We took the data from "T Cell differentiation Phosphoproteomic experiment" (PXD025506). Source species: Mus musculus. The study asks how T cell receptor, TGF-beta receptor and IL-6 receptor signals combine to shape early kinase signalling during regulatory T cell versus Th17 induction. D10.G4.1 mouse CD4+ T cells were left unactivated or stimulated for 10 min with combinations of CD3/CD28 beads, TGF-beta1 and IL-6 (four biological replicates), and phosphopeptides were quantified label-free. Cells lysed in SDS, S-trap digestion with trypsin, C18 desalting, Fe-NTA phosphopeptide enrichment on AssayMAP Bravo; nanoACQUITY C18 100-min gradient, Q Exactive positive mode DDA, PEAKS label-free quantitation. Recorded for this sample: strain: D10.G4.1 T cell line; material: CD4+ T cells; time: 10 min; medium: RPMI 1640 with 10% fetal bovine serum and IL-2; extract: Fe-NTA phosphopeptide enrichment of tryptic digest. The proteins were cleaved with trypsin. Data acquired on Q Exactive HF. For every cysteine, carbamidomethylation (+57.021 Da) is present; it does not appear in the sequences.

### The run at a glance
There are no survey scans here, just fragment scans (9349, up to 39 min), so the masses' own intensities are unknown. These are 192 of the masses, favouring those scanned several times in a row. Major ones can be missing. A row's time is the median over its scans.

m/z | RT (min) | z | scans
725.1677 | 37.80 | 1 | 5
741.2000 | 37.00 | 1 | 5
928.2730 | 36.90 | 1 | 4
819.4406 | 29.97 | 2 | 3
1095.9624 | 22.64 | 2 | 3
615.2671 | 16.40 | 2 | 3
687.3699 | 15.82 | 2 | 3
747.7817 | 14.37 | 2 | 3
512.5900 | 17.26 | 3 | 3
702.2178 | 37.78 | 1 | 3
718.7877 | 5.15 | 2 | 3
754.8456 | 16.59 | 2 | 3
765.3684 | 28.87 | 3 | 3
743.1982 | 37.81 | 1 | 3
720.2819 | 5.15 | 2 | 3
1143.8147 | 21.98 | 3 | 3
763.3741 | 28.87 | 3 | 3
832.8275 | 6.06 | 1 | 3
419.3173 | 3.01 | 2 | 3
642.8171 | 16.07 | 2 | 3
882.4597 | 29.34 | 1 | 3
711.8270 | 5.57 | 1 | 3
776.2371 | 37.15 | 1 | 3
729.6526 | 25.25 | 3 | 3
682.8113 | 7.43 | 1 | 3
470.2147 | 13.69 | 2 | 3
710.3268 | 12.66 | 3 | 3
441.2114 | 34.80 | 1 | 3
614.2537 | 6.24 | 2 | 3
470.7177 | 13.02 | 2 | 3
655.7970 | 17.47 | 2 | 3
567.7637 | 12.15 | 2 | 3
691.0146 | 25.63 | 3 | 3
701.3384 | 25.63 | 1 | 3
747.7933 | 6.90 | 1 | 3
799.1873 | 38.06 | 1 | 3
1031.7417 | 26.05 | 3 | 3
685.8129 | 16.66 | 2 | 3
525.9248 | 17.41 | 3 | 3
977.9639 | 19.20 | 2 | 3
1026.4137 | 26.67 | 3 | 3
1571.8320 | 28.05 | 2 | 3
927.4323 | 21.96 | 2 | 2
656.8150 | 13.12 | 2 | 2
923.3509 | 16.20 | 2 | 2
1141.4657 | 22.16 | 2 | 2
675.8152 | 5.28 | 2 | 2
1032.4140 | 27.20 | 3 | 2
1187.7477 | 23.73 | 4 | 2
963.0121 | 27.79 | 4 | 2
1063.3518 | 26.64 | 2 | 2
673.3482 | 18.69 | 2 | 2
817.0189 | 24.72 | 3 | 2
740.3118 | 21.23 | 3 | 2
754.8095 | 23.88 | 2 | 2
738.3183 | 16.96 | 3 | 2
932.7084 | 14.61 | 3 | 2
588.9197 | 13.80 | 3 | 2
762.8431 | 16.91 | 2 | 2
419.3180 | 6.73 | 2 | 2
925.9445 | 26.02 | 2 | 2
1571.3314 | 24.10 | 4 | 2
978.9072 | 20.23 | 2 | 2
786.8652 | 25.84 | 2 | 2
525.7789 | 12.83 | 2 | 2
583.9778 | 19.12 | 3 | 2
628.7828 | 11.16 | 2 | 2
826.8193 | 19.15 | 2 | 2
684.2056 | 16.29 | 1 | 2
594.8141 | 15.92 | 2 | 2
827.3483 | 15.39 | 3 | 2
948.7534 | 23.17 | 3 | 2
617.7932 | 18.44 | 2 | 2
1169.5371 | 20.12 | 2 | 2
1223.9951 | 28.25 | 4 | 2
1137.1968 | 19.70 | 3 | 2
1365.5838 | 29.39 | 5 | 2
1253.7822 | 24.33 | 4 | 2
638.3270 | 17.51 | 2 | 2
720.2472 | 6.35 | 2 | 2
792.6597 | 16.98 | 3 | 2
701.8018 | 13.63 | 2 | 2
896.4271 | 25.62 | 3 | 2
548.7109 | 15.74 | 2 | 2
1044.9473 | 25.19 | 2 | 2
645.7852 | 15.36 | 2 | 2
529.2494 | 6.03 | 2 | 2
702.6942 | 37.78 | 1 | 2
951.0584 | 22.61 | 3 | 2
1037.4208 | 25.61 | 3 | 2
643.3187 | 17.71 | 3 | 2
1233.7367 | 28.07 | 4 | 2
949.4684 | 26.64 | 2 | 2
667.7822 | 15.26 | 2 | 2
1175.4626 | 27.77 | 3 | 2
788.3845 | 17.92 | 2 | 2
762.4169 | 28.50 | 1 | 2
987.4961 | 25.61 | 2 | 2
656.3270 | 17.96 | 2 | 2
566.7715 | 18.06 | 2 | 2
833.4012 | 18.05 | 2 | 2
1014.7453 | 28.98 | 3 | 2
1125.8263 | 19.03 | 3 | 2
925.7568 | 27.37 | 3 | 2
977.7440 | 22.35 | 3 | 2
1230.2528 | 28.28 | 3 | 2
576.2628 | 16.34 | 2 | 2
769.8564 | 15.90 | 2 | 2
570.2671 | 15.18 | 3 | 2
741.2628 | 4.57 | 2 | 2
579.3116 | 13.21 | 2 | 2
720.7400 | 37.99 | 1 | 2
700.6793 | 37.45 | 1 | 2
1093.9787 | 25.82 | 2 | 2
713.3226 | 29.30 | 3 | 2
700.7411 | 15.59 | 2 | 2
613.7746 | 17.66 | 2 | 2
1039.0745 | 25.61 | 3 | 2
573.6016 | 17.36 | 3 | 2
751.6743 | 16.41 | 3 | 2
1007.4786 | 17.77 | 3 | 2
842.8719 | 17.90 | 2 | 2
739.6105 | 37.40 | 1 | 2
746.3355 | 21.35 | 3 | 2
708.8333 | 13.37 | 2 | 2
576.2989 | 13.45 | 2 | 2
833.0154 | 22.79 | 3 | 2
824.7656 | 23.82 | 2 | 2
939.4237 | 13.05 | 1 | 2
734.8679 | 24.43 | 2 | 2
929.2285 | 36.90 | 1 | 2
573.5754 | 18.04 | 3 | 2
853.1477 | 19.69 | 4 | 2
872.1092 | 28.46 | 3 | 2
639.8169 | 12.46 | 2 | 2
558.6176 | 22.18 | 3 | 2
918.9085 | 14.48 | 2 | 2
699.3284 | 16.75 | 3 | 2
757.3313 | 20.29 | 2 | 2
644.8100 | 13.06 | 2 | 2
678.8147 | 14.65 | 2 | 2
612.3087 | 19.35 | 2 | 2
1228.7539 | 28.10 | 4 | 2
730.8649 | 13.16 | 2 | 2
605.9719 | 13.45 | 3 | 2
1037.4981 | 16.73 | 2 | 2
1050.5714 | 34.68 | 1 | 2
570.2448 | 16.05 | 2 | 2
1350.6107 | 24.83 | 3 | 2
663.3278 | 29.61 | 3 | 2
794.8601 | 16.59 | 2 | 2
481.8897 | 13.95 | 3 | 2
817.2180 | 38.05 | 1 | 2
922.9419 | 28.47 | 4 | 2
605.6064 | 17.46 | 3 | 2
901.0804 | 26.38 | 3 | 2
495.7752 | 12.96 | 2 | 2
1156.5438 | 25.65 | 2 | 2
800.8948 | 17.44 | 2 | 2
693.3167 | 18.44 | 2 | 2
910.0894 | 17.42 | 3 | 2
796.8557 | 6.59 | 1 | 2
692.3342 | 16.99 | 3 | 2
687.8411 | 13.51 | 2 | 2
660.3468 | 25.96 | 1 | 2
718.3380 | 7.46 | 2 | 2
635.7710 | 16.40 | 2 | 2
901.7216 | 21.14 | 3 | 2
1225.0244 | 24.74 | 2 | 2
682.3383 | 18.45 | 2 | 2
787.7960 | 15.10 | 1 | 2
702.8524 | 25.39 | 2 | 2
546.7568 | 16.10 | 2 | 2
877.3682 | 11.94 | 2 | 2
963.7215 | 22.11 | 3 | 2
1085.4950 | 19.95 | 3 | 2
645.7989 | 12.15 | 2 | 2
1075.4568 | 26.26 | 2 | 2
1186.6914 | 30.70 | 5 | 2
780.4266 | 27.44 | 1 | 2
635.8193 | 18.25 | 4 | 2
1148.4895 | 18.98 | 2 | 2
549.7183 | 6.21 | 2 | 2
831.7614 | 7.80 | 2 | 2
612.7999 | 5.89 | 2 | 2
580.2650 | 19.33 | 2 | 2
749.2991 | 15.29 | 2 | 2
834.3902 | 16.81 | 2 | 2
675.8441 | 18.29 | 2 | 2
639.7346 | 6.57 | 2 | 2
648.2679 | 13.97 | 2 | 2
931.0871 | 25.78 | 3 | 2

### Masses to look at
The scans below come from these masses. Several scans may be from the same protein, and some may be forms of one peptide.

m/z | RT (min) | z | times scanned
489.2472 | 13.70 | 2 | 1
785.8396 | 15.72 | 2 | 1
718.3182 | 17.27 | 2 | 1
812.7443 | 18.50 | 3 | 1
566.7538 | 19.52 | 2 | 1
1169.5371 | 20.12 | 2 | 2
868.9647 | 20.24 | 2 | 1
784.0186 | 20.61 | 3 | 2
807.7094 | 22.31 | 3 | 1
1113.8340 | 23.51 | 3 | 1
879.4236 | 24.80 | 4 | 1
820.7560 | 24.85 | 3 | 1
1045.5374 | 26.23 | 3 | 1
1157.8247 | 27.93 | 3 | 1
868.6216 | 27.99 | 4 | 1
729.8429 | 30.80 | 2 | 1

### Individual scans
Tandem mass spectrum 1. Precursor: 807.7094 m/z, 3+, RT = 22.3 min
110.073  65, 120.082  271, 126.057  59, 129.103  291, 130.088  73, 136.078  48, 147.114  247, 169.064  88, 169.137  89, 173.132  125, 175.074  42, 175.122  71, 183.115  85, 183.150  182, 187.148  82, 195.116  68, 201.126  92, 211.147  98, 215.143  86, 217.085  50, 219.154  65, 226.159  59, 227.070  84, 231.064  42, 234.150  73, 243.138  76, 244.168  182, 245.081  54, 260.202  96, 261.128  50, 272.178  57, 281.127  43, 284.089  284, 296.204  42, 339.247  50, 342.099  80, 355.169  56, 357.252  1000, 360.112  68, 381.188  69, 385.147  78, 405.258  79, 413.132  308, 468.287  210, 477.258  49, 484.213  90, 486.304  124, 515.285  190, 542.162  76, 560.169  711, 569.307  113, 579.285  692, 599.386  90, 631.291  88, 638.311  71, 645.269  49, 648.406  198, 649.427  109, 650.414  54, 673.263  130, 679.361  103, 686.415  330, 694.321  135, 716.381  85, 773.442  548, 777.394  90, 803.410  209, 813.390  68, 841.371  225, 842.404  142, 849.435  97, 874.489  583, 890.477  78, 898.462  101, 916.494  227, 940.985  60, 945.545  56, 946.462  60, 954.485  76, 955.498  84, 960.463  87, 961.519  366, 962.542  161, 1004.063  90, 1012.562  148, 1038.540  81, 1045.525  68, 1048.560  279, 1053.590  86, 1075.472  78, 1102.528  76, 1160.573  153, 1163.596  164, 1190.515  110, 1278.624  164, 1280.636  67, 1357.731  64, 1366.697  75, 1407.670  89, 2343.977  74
Peptide: ISEKEFS(ph)LEDDSSTSSLEPLK
Posterior probability: 75%
Alternatives: IS(ph)EKEFSLEDDSSTSSLEPLK 25%
The fragments leave the site open.
Annotated peaks (top candidate): 120.082: imm. F, 129.103: y1-H2O, 130.088: y1-NH3, 147.114: y1, 173.132: a2, 183.115: b2-H2O, 201.126: b2, 260.202: y2, 357.252: y3, 468.287: y4-H2O, 486.304: y4, 569.307: b5-H2O, 599.386: y5, 631.291: y12-NH3 2+, 686.415: y6, 716.381: b6-H2O, 773.442: y7, 803.410: b7-H3PO4, 874.489: y8, 916.494: b8-H3PO4, 961.519: y9, 1045.525: b9-H3PO4, 1048.560: y10, 1160.573: b10-H3PO4, 1163.596: y11, 1278.624: y12, 1407.670: y13

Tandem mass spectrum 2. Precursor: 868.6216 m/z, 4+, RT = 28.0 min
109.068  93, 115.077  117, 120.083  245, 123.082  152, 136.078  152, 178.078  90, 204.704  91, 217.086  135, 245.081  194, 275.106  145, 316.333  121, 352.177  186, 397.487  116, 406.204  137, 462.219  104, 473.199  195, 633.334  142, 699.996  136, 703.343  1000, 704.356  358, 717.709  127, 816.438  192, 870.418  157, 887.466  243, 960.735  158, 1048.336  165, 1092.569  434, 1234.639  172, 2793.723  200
Peptide: DELDVSNFAEEFTEM(ox)DPTY(ph)SPAALPQSSER
Posterior probability: 25%
Alternatives: DELDVSNFAEEFTEM(ox)DPTYS(ph)PAALPQSSER 25%; DELDVS(ph)NFAEEFTEM(ox)DPTYSPAALPQSSER 5%
The fragments leave the site open.
Annotated peaks (top candidate): 120.083: imm. F, 136.078: imm. Y, 217.086: a2, 245.081: b2, 352.177: y6 2+, 703.343: y6, 870.418: y8-NH3, 887.466: y8

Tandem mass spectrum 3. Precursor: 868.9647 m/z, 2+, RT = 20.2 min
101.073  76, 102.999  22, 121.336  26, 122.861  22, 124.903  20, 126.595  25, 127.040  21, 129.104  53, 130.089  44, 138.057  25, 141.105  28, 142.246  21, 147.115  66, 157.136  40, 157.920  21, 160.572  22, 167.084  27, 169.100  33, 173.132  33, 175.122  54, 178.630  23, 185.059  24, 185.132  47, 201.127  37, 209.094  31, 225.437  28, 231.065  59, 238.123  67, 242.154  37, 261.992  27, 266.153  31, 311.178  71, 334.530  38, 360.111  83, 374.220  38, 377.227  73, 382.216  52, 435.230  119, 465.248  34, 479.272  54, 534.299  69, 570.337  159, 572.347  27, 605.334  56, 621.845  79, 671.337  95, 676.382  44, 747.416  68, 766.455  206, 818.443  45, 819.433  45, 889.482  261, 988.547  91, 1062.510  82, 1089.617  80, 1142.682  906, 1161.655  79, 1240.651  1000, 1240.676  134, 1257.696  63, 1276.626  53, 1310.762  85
Peptide: LSQPAPPIS(ph)PVPVAQR
Posterior probability: 90%
Annotated peaks: 101.073: imm. Q, 141.105: PA-CO internal, 169.100: PA internal, 173.132: a2, 175.122: y1, 201.127: b2, 266.153: PAP internal, 311.178: b3-H2O, 374.220: y3, 479.272: b5-H2O, 570.337: y5, 766.455: y7, 1142.682: y11-H3PO4, 1240.651: y11, 1310.762: y13-H3PO4

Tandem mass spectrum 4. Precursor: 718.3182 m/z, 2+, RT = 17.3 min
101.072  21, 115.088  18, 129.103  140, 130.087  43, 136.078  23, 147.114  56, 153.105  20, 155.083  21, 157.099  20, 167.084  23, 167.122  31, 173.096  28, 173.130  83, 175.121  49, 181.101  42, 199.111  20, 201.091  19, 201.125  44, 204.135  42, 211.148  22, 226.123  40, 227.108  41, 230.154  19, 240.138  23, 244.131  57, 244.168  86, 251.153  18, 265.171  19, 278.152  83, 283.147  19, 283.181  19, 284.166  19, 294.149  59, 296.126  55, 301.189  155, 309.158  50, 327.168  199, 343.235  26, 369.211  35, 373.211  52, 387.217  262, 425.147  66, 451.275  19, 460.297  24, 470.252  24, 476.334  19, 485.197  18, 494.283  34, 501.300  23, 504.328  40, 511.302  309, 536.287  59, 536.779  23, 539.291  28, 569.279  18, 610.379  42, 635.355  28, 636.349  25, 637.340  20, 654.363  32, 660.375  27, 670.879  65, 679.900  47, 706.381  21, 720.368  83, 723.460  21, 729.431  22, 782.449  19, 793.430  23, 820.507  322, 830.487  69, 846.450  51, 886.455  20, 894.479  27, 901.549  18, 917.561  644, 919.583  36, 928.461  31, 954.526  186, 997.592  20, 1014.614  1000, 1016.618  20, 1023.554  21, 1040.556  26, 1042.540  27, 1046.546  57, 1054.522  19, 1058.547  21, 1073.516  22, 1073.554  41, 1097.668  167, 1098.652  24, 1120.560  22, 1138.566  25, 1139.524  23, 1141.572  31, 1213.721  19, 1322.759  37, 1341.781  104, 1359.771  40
Peptide: SLT(ph)CTSAVEIM(ox)K
Posterior probability: 70%
Alternatives: SLTCT(ph)SAVEIM(ox)K 5%
The fragments leave the site open.
Annotated peaks (top candidate): 129.103: y1-H2O, 130.087: y1-NH3, 147.114: y1, 173.130: a2, 201.125: b2, 230.154: y2-CH4SO, 294.149: y2, 343.235: y3-CH4SO, 706.381: y6

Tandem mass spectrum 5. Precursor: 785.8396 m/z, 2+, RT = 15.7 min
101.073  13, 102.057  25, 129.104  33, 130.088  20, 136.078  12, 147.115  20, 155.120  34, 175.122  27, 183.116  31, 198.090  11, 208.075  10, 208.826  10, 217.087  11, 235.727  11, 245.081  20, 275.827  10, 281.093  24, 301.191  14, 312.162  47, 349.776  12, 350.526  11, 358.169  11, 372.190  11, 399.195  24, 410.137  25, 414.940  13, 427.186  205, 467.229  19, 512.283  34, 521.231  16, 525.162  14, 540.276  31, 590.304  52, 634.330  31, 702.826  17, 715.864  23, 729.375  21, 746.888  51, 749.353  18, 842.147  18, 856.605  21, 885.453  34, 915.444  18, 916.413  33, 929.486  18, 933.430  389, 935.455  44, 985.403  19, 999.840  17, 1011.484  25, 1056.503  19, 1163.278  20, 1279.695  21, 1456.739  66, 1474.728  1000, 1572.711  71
Peptide: S(ph)LEDIPSDSSNQAK
Posterior probability: 90%
Annotated peaks: 101.073: imm. Q, 102.057: imm. E, 129.104: y1-H2O, 130.088: y1-NH3, 147.115: y1, 183.116: b2-H3PO4, 281.093: b2, 312.162: b3-H3PO4, 410.137: b3, 427.186: b4-H3PO4, 467.229: y9 2+, 525.162: b4, 540.276: b5-H3PO4, 634.330: y6, 749.353: y7, 915.444: y9-H2O, 916.413: y9-NH3, 933.430: y9

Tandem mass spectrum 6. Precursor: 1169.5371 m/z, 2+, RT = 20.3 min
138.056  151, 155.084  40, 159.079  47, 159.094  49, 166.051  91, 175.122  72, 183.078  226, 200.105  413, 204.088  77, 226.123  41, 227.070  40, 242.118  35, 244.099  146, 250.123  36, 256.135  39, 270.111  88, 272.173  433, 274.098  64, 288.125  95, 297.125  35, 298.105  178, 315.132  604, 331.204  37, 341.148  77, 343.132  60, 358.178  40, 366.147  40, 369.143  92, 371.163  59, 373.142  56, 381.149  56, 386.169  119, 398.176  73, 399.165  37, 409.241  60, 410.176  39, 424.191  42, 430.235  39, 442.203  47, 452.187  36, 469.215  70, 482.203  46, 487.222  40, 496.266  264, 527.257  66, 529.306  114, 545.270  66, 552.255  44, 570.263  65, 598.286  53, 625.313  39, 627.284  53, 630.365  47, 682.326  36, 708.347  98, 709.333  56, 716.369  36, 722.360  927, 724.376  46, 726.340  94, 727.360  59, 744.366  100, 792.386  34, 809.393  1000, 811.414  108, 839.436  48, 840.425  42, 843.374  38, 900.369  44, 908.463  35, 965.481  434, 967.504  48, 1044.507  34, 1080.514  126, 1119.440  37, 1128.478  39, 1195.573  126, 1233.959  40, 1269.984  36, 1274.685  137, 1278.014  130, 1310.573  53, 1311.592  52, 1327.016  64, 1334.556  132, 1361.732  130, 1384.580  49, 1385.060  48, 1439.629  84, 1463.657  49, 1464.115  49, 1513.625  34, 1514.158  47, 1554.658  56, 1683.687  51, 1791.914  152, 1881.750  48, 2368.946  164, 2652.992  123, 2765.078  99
Peptide: no peptide assigned

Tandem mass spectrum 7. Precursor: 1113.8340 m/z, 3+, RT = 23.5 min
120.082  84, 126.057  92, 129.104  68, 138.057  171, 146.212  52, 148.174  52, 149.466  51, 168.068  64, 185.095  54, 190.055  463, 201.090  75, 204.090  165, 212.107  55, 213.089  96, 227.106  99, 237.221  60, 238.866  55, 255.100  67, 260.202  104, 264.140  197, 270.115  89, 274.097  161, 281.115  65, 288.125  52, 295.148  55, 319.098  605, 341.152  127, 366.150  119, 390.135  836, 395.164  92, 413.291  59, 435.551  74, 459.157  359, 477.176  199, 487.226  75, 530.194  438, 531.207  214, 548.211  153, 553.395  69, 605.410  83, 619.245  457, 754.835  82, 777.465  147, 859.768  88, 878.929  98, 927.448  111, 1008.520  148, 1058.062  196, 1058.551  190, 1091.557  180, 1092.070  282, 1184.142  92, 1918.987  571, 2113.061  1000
Peptide: (ac)-M(ox)EASAAEQPSS(ph)PPPPLGDHCIHDGDFVVLK
Posterior probability: 90%
Annotated peaks: 120.082: imm. F, 129.104: y1-H2O, 185.095: PS internal, 190.055: b1, 201.090: EA internal, 255.100: b2-CH4SO, 260.202: y2, 288.125: EAS internal, 319.098: b2, 390.135: b3, 459.157: b4-H2O, 477.176: b4, 530.194: b5-H2O, 548.211: b5, 605.410: y5, 619.245: b6, 777.465: y7, 1008.520: y18 2+, 1091.557: y20-H3PO4 2+, 1918.987: y17, 2113.061: y19

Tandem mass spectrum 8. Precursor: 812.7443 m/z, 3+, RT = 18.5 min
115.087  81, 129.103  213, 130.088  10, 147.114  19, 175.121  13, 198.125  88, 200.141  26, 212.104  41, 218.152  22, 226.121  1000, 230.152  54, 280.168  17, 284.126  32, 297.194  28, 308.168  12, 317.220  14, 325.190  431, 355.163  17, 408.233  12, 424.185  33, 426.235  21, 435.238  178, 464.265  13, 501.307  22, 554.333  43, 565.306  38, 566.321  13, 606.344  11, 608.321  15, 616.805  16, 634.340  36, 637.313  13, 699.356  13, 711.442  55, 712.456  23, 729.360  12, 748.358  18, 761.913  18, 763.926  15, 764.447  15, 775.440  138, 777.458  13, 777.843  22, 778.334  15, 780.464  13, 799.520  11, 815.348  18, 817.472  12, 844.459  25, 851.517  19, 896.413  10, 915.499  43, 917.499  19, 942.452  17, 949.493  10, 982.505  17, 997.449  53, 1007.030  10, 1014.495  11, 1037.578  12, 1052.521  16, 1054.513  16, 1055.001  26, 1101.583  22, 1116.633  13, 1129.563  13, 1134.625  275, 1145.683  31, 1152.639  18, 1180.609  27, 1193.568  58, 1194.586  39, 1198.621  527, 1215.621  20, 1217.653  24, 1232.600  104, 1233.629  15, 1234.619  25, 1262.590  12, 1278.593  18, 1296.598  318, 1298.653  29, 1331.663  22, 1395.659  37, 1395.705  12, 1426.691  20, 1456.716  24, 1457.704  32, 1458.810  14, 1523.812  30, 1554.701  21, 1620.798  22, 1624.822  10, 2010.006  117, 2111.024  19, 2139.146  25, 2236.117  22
Peptide: VTKPNLTKPPS(ph)PVTCVSDPYR
Posterior probability: 90%
Annotated peaks: 175.121: y1, 435.238: y3, 761.913: b14-H2O 2+, 777.843: y13 2+, 896.413: y7, 997.449: y8, 1054.513: y18 2+, 1145.683: b11-H3PO4, 1193.568: y10, 1262.590: y11-H3PO4, 1456.716: y13-H3PO4, 1523.812: b14-NH3, 2010.006: y18-H3PO4, 2236.117: y19

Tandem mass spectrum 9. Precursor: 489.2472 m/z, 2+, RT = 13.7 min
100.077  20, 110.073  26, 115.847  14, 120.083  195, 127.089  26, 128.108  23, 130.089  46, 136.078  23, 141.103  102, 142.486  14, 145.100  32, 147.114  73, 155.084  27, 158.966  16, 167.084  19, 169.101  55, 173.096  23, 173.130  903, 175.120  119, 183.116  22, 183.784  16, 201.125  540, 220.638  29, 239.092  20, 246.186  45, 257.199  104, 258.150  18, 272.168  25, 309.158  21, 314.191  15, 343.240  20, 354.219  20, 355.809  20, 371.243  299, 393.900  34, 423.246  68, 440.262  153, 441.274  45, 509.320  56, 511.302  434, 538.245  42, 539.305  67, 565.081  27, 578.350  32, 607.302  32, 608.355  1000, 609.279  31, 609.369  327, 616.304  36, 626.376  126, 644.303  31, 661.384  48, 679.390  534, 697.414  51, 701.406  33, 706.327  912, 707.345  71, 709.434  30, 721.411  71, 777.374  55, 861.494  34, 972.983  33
Peptide: SLAPAS(ph)PVR
Posterior probability: 99%
Annotated peaks: 173.130: a2, 175.120: y1, 183.116: b2-H2O, 201.125: b2, 220.638: y4-H3PO4 2+, 354.219: y3-NH3, 371.243: y3, 440.262: parent-H3PO4 2+, 511.302: y5-H3PO4, 538.245: y4, 608.355: y6-H3PO4, 609.279: y5, 679.390: y7-H3PO4, 706.327: y6, 777.374: y7

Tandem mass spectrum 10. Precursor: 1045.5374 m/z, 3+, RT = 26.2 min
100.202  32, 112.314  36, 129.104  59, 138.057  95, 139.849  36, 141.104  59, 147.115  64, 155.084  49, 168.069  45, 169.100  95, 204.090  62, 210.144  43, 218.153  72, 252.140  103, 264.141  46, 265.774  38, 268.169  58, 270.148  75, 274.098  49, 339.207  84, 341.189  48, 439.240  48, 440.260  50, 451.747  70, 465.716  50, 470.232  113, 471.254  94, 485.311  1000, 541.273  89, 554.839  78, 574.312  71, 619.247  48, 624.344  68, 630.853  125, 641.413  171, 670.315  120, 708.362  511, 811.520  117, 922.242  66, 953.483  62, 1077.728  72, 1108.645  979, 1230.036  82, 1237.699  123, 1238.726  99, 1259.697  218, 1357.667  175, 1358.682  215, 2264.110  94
Peptide: WQRPAS(ph)PPPFLPATAEAEPAEGLGVPGLAK
Posterior probability: 90%
Annotated peaks: 129.104: y1-H2O, 141.104: PA-CO internal, 147.115: y1, 155.084: PG internal, 169.100: PA internal, 218.153: y2, 252.140: PAT-H2O internal, 268.169: PGL internal, 270.148: PAT internal, 339.207: PGLA internal, 341.189: PATA internal, 439.240: PPPF internal, 451.747: b8-H3PO4 2+, 470.232: PATAE internal, 471.254: b3, 485.311: y5, 541.273: PATAEA internal, 641.413: y7, 708.362: b6-H3PO4, 811.520: y9, 1108.645: y12, 1237.699: y13, 1259.697: b11-H3PO4, 1357.667: b11, 1358.682: b11 isotope

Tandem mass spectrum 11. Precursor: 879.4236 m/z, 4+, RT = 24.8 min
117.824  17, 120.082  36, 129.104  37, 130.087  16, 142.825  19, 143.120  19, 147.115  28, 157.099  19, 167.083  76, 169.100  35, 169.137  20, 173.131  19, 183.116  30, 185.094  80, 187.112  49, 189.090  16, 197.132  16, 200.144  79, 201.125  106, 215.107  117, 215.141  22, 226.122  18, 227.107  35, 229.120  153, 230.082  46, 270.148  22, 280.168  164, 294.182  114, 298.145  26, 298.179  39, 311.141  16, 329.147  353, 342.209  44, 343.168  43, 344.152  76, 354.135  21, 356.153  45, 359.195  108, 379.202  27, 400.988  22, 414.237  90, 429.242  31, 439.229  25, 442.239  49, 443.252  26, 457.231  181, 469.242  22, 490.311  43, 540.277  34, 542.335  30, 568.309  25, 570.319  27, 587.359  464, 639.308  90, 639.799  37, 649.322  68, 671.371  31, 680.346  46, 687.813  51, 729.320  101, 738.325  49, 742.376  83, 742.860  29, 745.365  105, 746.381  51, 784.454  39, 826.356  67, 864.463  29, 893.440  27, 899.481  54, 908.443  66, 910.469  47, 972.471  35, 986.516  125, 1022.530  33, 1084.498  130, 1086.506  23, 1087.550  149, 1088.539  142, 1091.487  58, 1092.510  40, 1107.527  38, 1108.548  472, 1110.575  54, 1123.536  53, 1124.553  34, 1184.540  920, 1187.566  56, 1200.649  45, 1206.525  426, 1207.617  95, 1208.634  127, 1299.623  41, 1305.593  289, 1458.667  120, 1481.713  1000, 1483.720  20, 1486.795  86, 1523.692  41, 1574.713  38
Peptide: VDNLPEELVRSAEDVS(ph)TVPSLPDNQFSHPDK
Posterior probability: 45%
Alternatives: VDNLPEELVRS(ph)AEDVSTVPSLPDNQFSHPDK 25%; VDNLPEELVRSAEDVST(ph)VPSLPDNQFSHPDK 20%
The fragments leave the site open.
Annotated peaks (top candidate): 120.082: imm. F, 129.104: y1-H2O, 130.087: y1-NH3, 147.115: y1, 187.112: a2, 215.107: b2, 280.168: TVP-H2O internal, 298.179: TVP internal, 311.141: b3-H2O, 329.147: b3, 342.209: ELV internal, 343.168: DNL internal, 344.152: EDV internal, 356.153: PEE internal, 359.195: y3, 414.237: a4, 442.239: b4, 568.309: PEELV internal, 649.322: y11 2+, 893.440: b8-NH3, 910.469: b8, 972.471: y8, 1123.536: b30 3+, 1184.540: y10, 1481.713: y13

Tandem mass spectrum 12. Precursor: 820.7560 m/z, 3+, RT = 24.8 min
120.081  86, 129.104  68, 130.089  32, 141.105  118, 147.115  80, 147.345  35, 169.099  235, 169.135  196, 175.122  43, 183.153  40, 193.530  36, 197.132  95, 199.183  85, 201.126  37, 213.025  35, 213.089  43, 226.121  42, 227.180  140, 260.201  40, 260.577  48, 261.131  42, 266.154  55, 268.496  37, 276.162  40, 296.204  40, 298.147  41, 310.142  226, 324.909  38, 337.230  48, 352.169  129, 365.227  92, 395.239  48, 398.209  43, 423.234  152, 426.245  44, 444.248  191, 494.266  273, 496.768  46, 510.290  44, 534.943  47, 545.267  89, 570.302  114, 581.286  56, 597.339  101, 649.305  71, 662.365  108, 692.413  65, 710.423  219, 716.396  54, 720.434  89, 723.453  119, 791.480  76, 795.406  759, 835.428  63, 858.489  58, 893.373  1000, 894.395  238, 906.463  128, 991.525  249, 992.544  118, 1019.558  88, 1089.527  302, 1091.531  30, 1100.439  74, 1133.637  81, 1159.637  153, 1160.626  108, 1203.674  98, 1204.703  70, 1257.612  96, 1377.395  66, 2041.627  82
Peptide: LLAPDSLPPDLAPAPVPQGS(ph)PAEK
Posterior probability: 90%
Annotated peaks: 129.104: y1-H2O, 130.089: y1-NH3, 147.115: y1, 199.183: a2, 227.180: b2, 266.154: PAP internal, 276.162: y2, 310.142: PPD internal, 398.209: y8-H3PO4 2+, 426.245: y4-H2O, 444.248: y4, 494.266: PPDLA internal, 510.290: b5, 545.267: y10 2+, 570.302: y6-H3PO4, 597.339: b6, 692.413: b7-H2O, 710.423: b7, 795.406: y8-H3PO4, 893.373: y8, 991.525: y10-H3PO4, 1019.558: b10, 1089.527: y10, 1159.637: y12-H3PO4, 1203.674: b12, 1257.612: y12

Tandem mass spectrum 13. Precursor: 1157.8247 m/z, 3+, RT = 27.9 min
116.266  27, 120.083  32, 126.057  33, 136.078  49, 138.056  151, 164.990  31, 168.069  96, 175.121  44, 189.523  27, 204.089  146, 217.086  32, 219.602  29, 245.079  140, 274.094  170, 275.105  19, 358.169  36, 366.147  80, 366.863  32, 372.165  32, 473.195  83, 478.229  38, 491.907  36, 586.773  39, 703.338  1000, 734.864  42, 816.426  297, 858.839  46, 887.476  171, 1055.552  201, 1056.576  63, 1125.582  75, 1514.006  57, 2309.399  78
Peptide: DELDVSNFAEEFTEM(ox)DPTYS(ph)PAALPQSSER
Posterior probability: 45%
Alternatives: DELDVSNFAEEFTEM(ox)DPTY(ph)SPAALPQSSER 5%; DELDVS(ph)NFAEEFTEM(ox)DPTYSPAALPQSSER 5%
The fragments leave the site open.
Annotated peaks (top candidate): 120.083: imm. F, 136.078: imm. Y, 175.121: y1, 217.086: a2, 245.079: b2, 358.169: b3, 473.195: b4, 478.229: y4, 703.338: y6, 816.426: y7, 887.476: y8, 1055.552: y10

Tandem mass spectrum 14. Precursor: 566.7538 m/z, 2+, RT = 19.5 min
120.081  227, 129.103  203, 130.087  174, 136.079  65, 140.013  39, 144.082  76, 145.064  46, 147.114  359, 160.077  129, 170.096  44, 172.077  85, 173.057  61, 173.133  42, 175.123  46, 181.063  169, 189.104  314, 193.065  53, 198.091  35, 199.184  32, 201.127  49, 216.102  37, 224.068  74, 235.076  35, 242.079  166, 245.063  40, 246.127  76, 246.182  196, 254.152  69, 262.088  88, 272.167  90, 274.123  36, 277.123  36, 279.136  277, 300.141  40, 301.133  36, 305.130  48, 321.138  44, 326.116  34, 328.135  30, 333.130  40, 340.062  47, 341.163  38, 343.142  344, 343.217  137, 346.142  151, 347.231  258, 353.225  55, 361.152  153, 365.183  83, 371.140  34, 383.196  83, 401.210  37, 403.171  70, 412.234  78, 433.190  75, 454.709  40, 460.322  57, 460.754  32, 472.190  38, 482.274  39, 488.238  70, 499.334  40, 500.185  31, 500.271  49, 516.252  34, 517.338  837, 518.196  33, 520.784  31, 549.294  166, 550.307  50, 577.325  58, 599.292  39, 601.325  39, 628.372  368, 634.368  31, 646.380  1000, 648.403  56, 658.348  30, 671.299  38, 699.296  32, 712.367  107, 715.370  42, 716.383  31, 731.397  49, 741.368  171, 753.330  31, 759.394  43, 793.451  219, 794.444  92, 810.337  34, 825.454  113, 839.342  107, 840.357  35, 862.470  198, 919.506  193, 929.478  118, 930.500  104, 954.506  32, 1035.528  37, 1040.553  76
Peptide: DGS(ph)FEGLTVK
Posterior probability: 99%
Annotated peaks: 120.081: imm. F, 129.103: y1-H2O, 130.087: y1-NH3, 145.064: a2, 147.114: y1, 173.057: b2, 242.079: b3-H3PO4, 246.182: y2, 347.231: y3, 517.338: y5, 518.196: b5-H3PO4, 628.372: y6-H2O, 646.380: y6, 793.451: y7, 862.470: y8-H3PO4

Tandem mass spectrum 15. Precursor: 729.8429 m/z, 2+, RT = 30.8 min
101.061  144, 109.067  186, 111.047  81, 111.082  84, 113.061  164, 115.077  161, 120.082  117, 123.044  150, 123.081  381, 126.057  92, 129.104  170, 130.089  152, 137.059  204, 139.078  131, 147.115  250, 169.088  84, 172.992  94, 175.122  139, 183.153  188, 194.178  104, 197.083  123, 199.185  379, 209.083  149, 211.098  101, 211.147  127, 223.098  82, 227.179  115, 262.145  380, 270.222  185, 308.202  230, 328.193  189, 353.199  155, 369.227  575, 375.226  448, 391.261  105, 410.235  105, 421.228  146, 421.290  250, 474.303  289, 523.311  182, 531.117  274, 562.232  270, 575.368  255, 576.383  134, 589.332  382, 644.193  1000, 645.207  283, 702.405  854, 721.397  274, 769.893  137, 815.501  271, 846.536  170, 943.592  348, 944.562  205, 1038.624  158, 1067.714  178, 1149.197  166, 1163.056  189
Peptide: no reliable match

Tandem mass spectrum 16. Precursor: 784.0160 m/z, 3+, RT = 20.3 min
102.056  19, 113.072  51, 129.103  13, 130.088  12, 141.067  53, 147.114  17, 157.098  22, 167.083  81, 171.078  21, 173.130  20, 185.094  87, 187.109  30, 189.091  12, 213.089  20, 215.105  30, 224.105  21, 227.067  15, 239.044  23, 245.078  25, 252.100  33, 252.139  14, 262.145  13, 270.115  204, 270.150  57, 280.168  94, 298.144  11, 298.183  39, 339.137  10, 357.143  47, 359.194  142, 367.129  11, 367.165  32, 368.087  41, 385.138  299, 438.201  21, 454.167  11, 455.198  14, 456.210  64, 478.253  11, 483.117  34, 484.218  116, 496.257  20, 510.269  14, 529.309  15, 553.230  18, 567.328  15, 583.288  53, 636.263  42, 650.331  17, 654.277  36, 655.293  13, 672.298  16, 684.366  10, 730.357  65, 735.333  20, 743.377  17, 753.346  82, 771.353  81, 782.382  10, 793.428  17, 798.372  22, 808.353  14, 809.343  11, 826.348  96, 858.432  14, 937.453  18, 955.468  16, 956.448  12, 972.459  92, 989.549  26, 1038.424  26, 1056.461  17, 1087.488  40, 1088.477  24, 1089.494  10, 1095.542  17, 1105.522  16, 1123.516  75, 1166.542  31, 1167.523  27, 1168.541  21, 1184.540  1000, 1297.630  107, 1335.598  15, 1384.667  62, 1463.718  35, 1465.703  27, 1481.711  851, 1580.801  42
Peptide: S(ph)AEDVSTVPSLPDNQFSHPDK
Posterior probability: 99%
Annotated peaks: 102.056: imm. E, 129.103: y1-H2O, 130.088: y1-NH3, 141.067: b2-H3PO4, 147.114: y1, 157.098: PS-CO internal, 167.083: PS-H2O internal, 185.094: PS internal, 187.109: VS internal, 213.089: PD internal, 215.105: DV internal, 227.067: ED-H2O internal, 239.044: b2, 245.078: ED internal, 359.194: y3, 368.087: b3, 385.138: b4-H3PO4, 483.117: b4, 496.257: y4, 583.288: y5, 730.357: y6, 771.353: b8-H3PO4, 782.382: y14-NH3 2+, 972.459: y8, 1087.488: y9, 1167.523: y10-NH3, 1184.540: y10, 1297.630: y11, 1384.667: y12, 1481.711: y13

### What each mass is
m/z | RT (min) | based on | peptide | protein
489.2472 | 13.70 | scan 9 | SLAPAS(ph)PVR | Tprn
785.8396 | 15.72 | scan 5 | S(ph)LEDIPSDSSNQAK | Sytl2 (or a close relative)
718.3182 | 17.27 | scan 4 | SLT(ph)CTSAVEIM(ox)K (uncertain) | Rps6ka5, if the peptide is right
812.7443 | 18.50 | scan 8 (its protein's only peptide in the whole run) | VTKPNLTKPPS(ph)PVTCVSDPYR | Tut7 (rests on one peptide)
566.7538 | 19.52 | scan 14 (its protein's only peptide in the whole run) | DGS(ph)FEGLTVK | Ttc7a (rests on one peptide)
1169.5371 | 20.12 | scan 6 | unknown | -
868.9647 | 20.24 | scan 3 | LSQPAPPIS(ph)PVPVAQR | Tprn
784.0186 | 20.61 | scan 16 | S(ph)AEDVSTVPSLPDNQFSHPDK | Sytl2
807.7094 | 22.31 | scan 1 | ISEKEFS(ph)LEDDSSTSSLEPLK (site uncertain) | Sytl2 (or a close relative)
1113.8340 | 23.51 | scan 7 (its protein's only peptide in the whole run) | (ac)-M(ox)EASAAEQPSS(ph)PPPPLGDHCIHDGDFVVLK | Trmt6 (rests on one peptide)
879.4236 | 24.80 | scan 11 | VDNLPEELVRSAEDVS(ph)TVPSLPDNQFSHPDK (site uncertain) | Sytl2
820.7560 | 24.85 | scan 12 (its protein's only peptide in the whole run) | LLAPDSLPPDLAPAPVPQGS(ph)PAEK | Wrap53 (rests on one peptide)
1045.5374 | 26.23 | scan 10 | WQRPAS(ph)PPPFLPATAEAEPAEGLGVPGLAK | Tprn
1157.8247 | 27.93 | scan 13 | DELDVSNFAEEFTEM(ox)DPTYS(ph)PAALPQSSER (only a guess) | Rps6ka5, if the peptide is right
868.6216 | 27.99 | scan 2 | DELDVSNFAEEFTEM(ox)DPTY(ph)SPAALPQSSER (only a guess) | Rps6ka5, if the peptide is right
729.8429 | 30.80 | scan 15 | unknown | -

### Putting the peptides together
- Scans 1, 5, 11 and 16: 4 peptides of Isoform 4 of Synaptotagmin-like protein 2 (Sytl2, Q99N50-4). These scans cover residues 311-331 and 511-555 of its 934 residues. 2 of the peptides could also come from a close relative.
- Scans 3, 9 and 10: 3 peptides of Taperin (Tprn, A2AI08). These scans cover residues 179-203 and 452-481 of its 749 residues.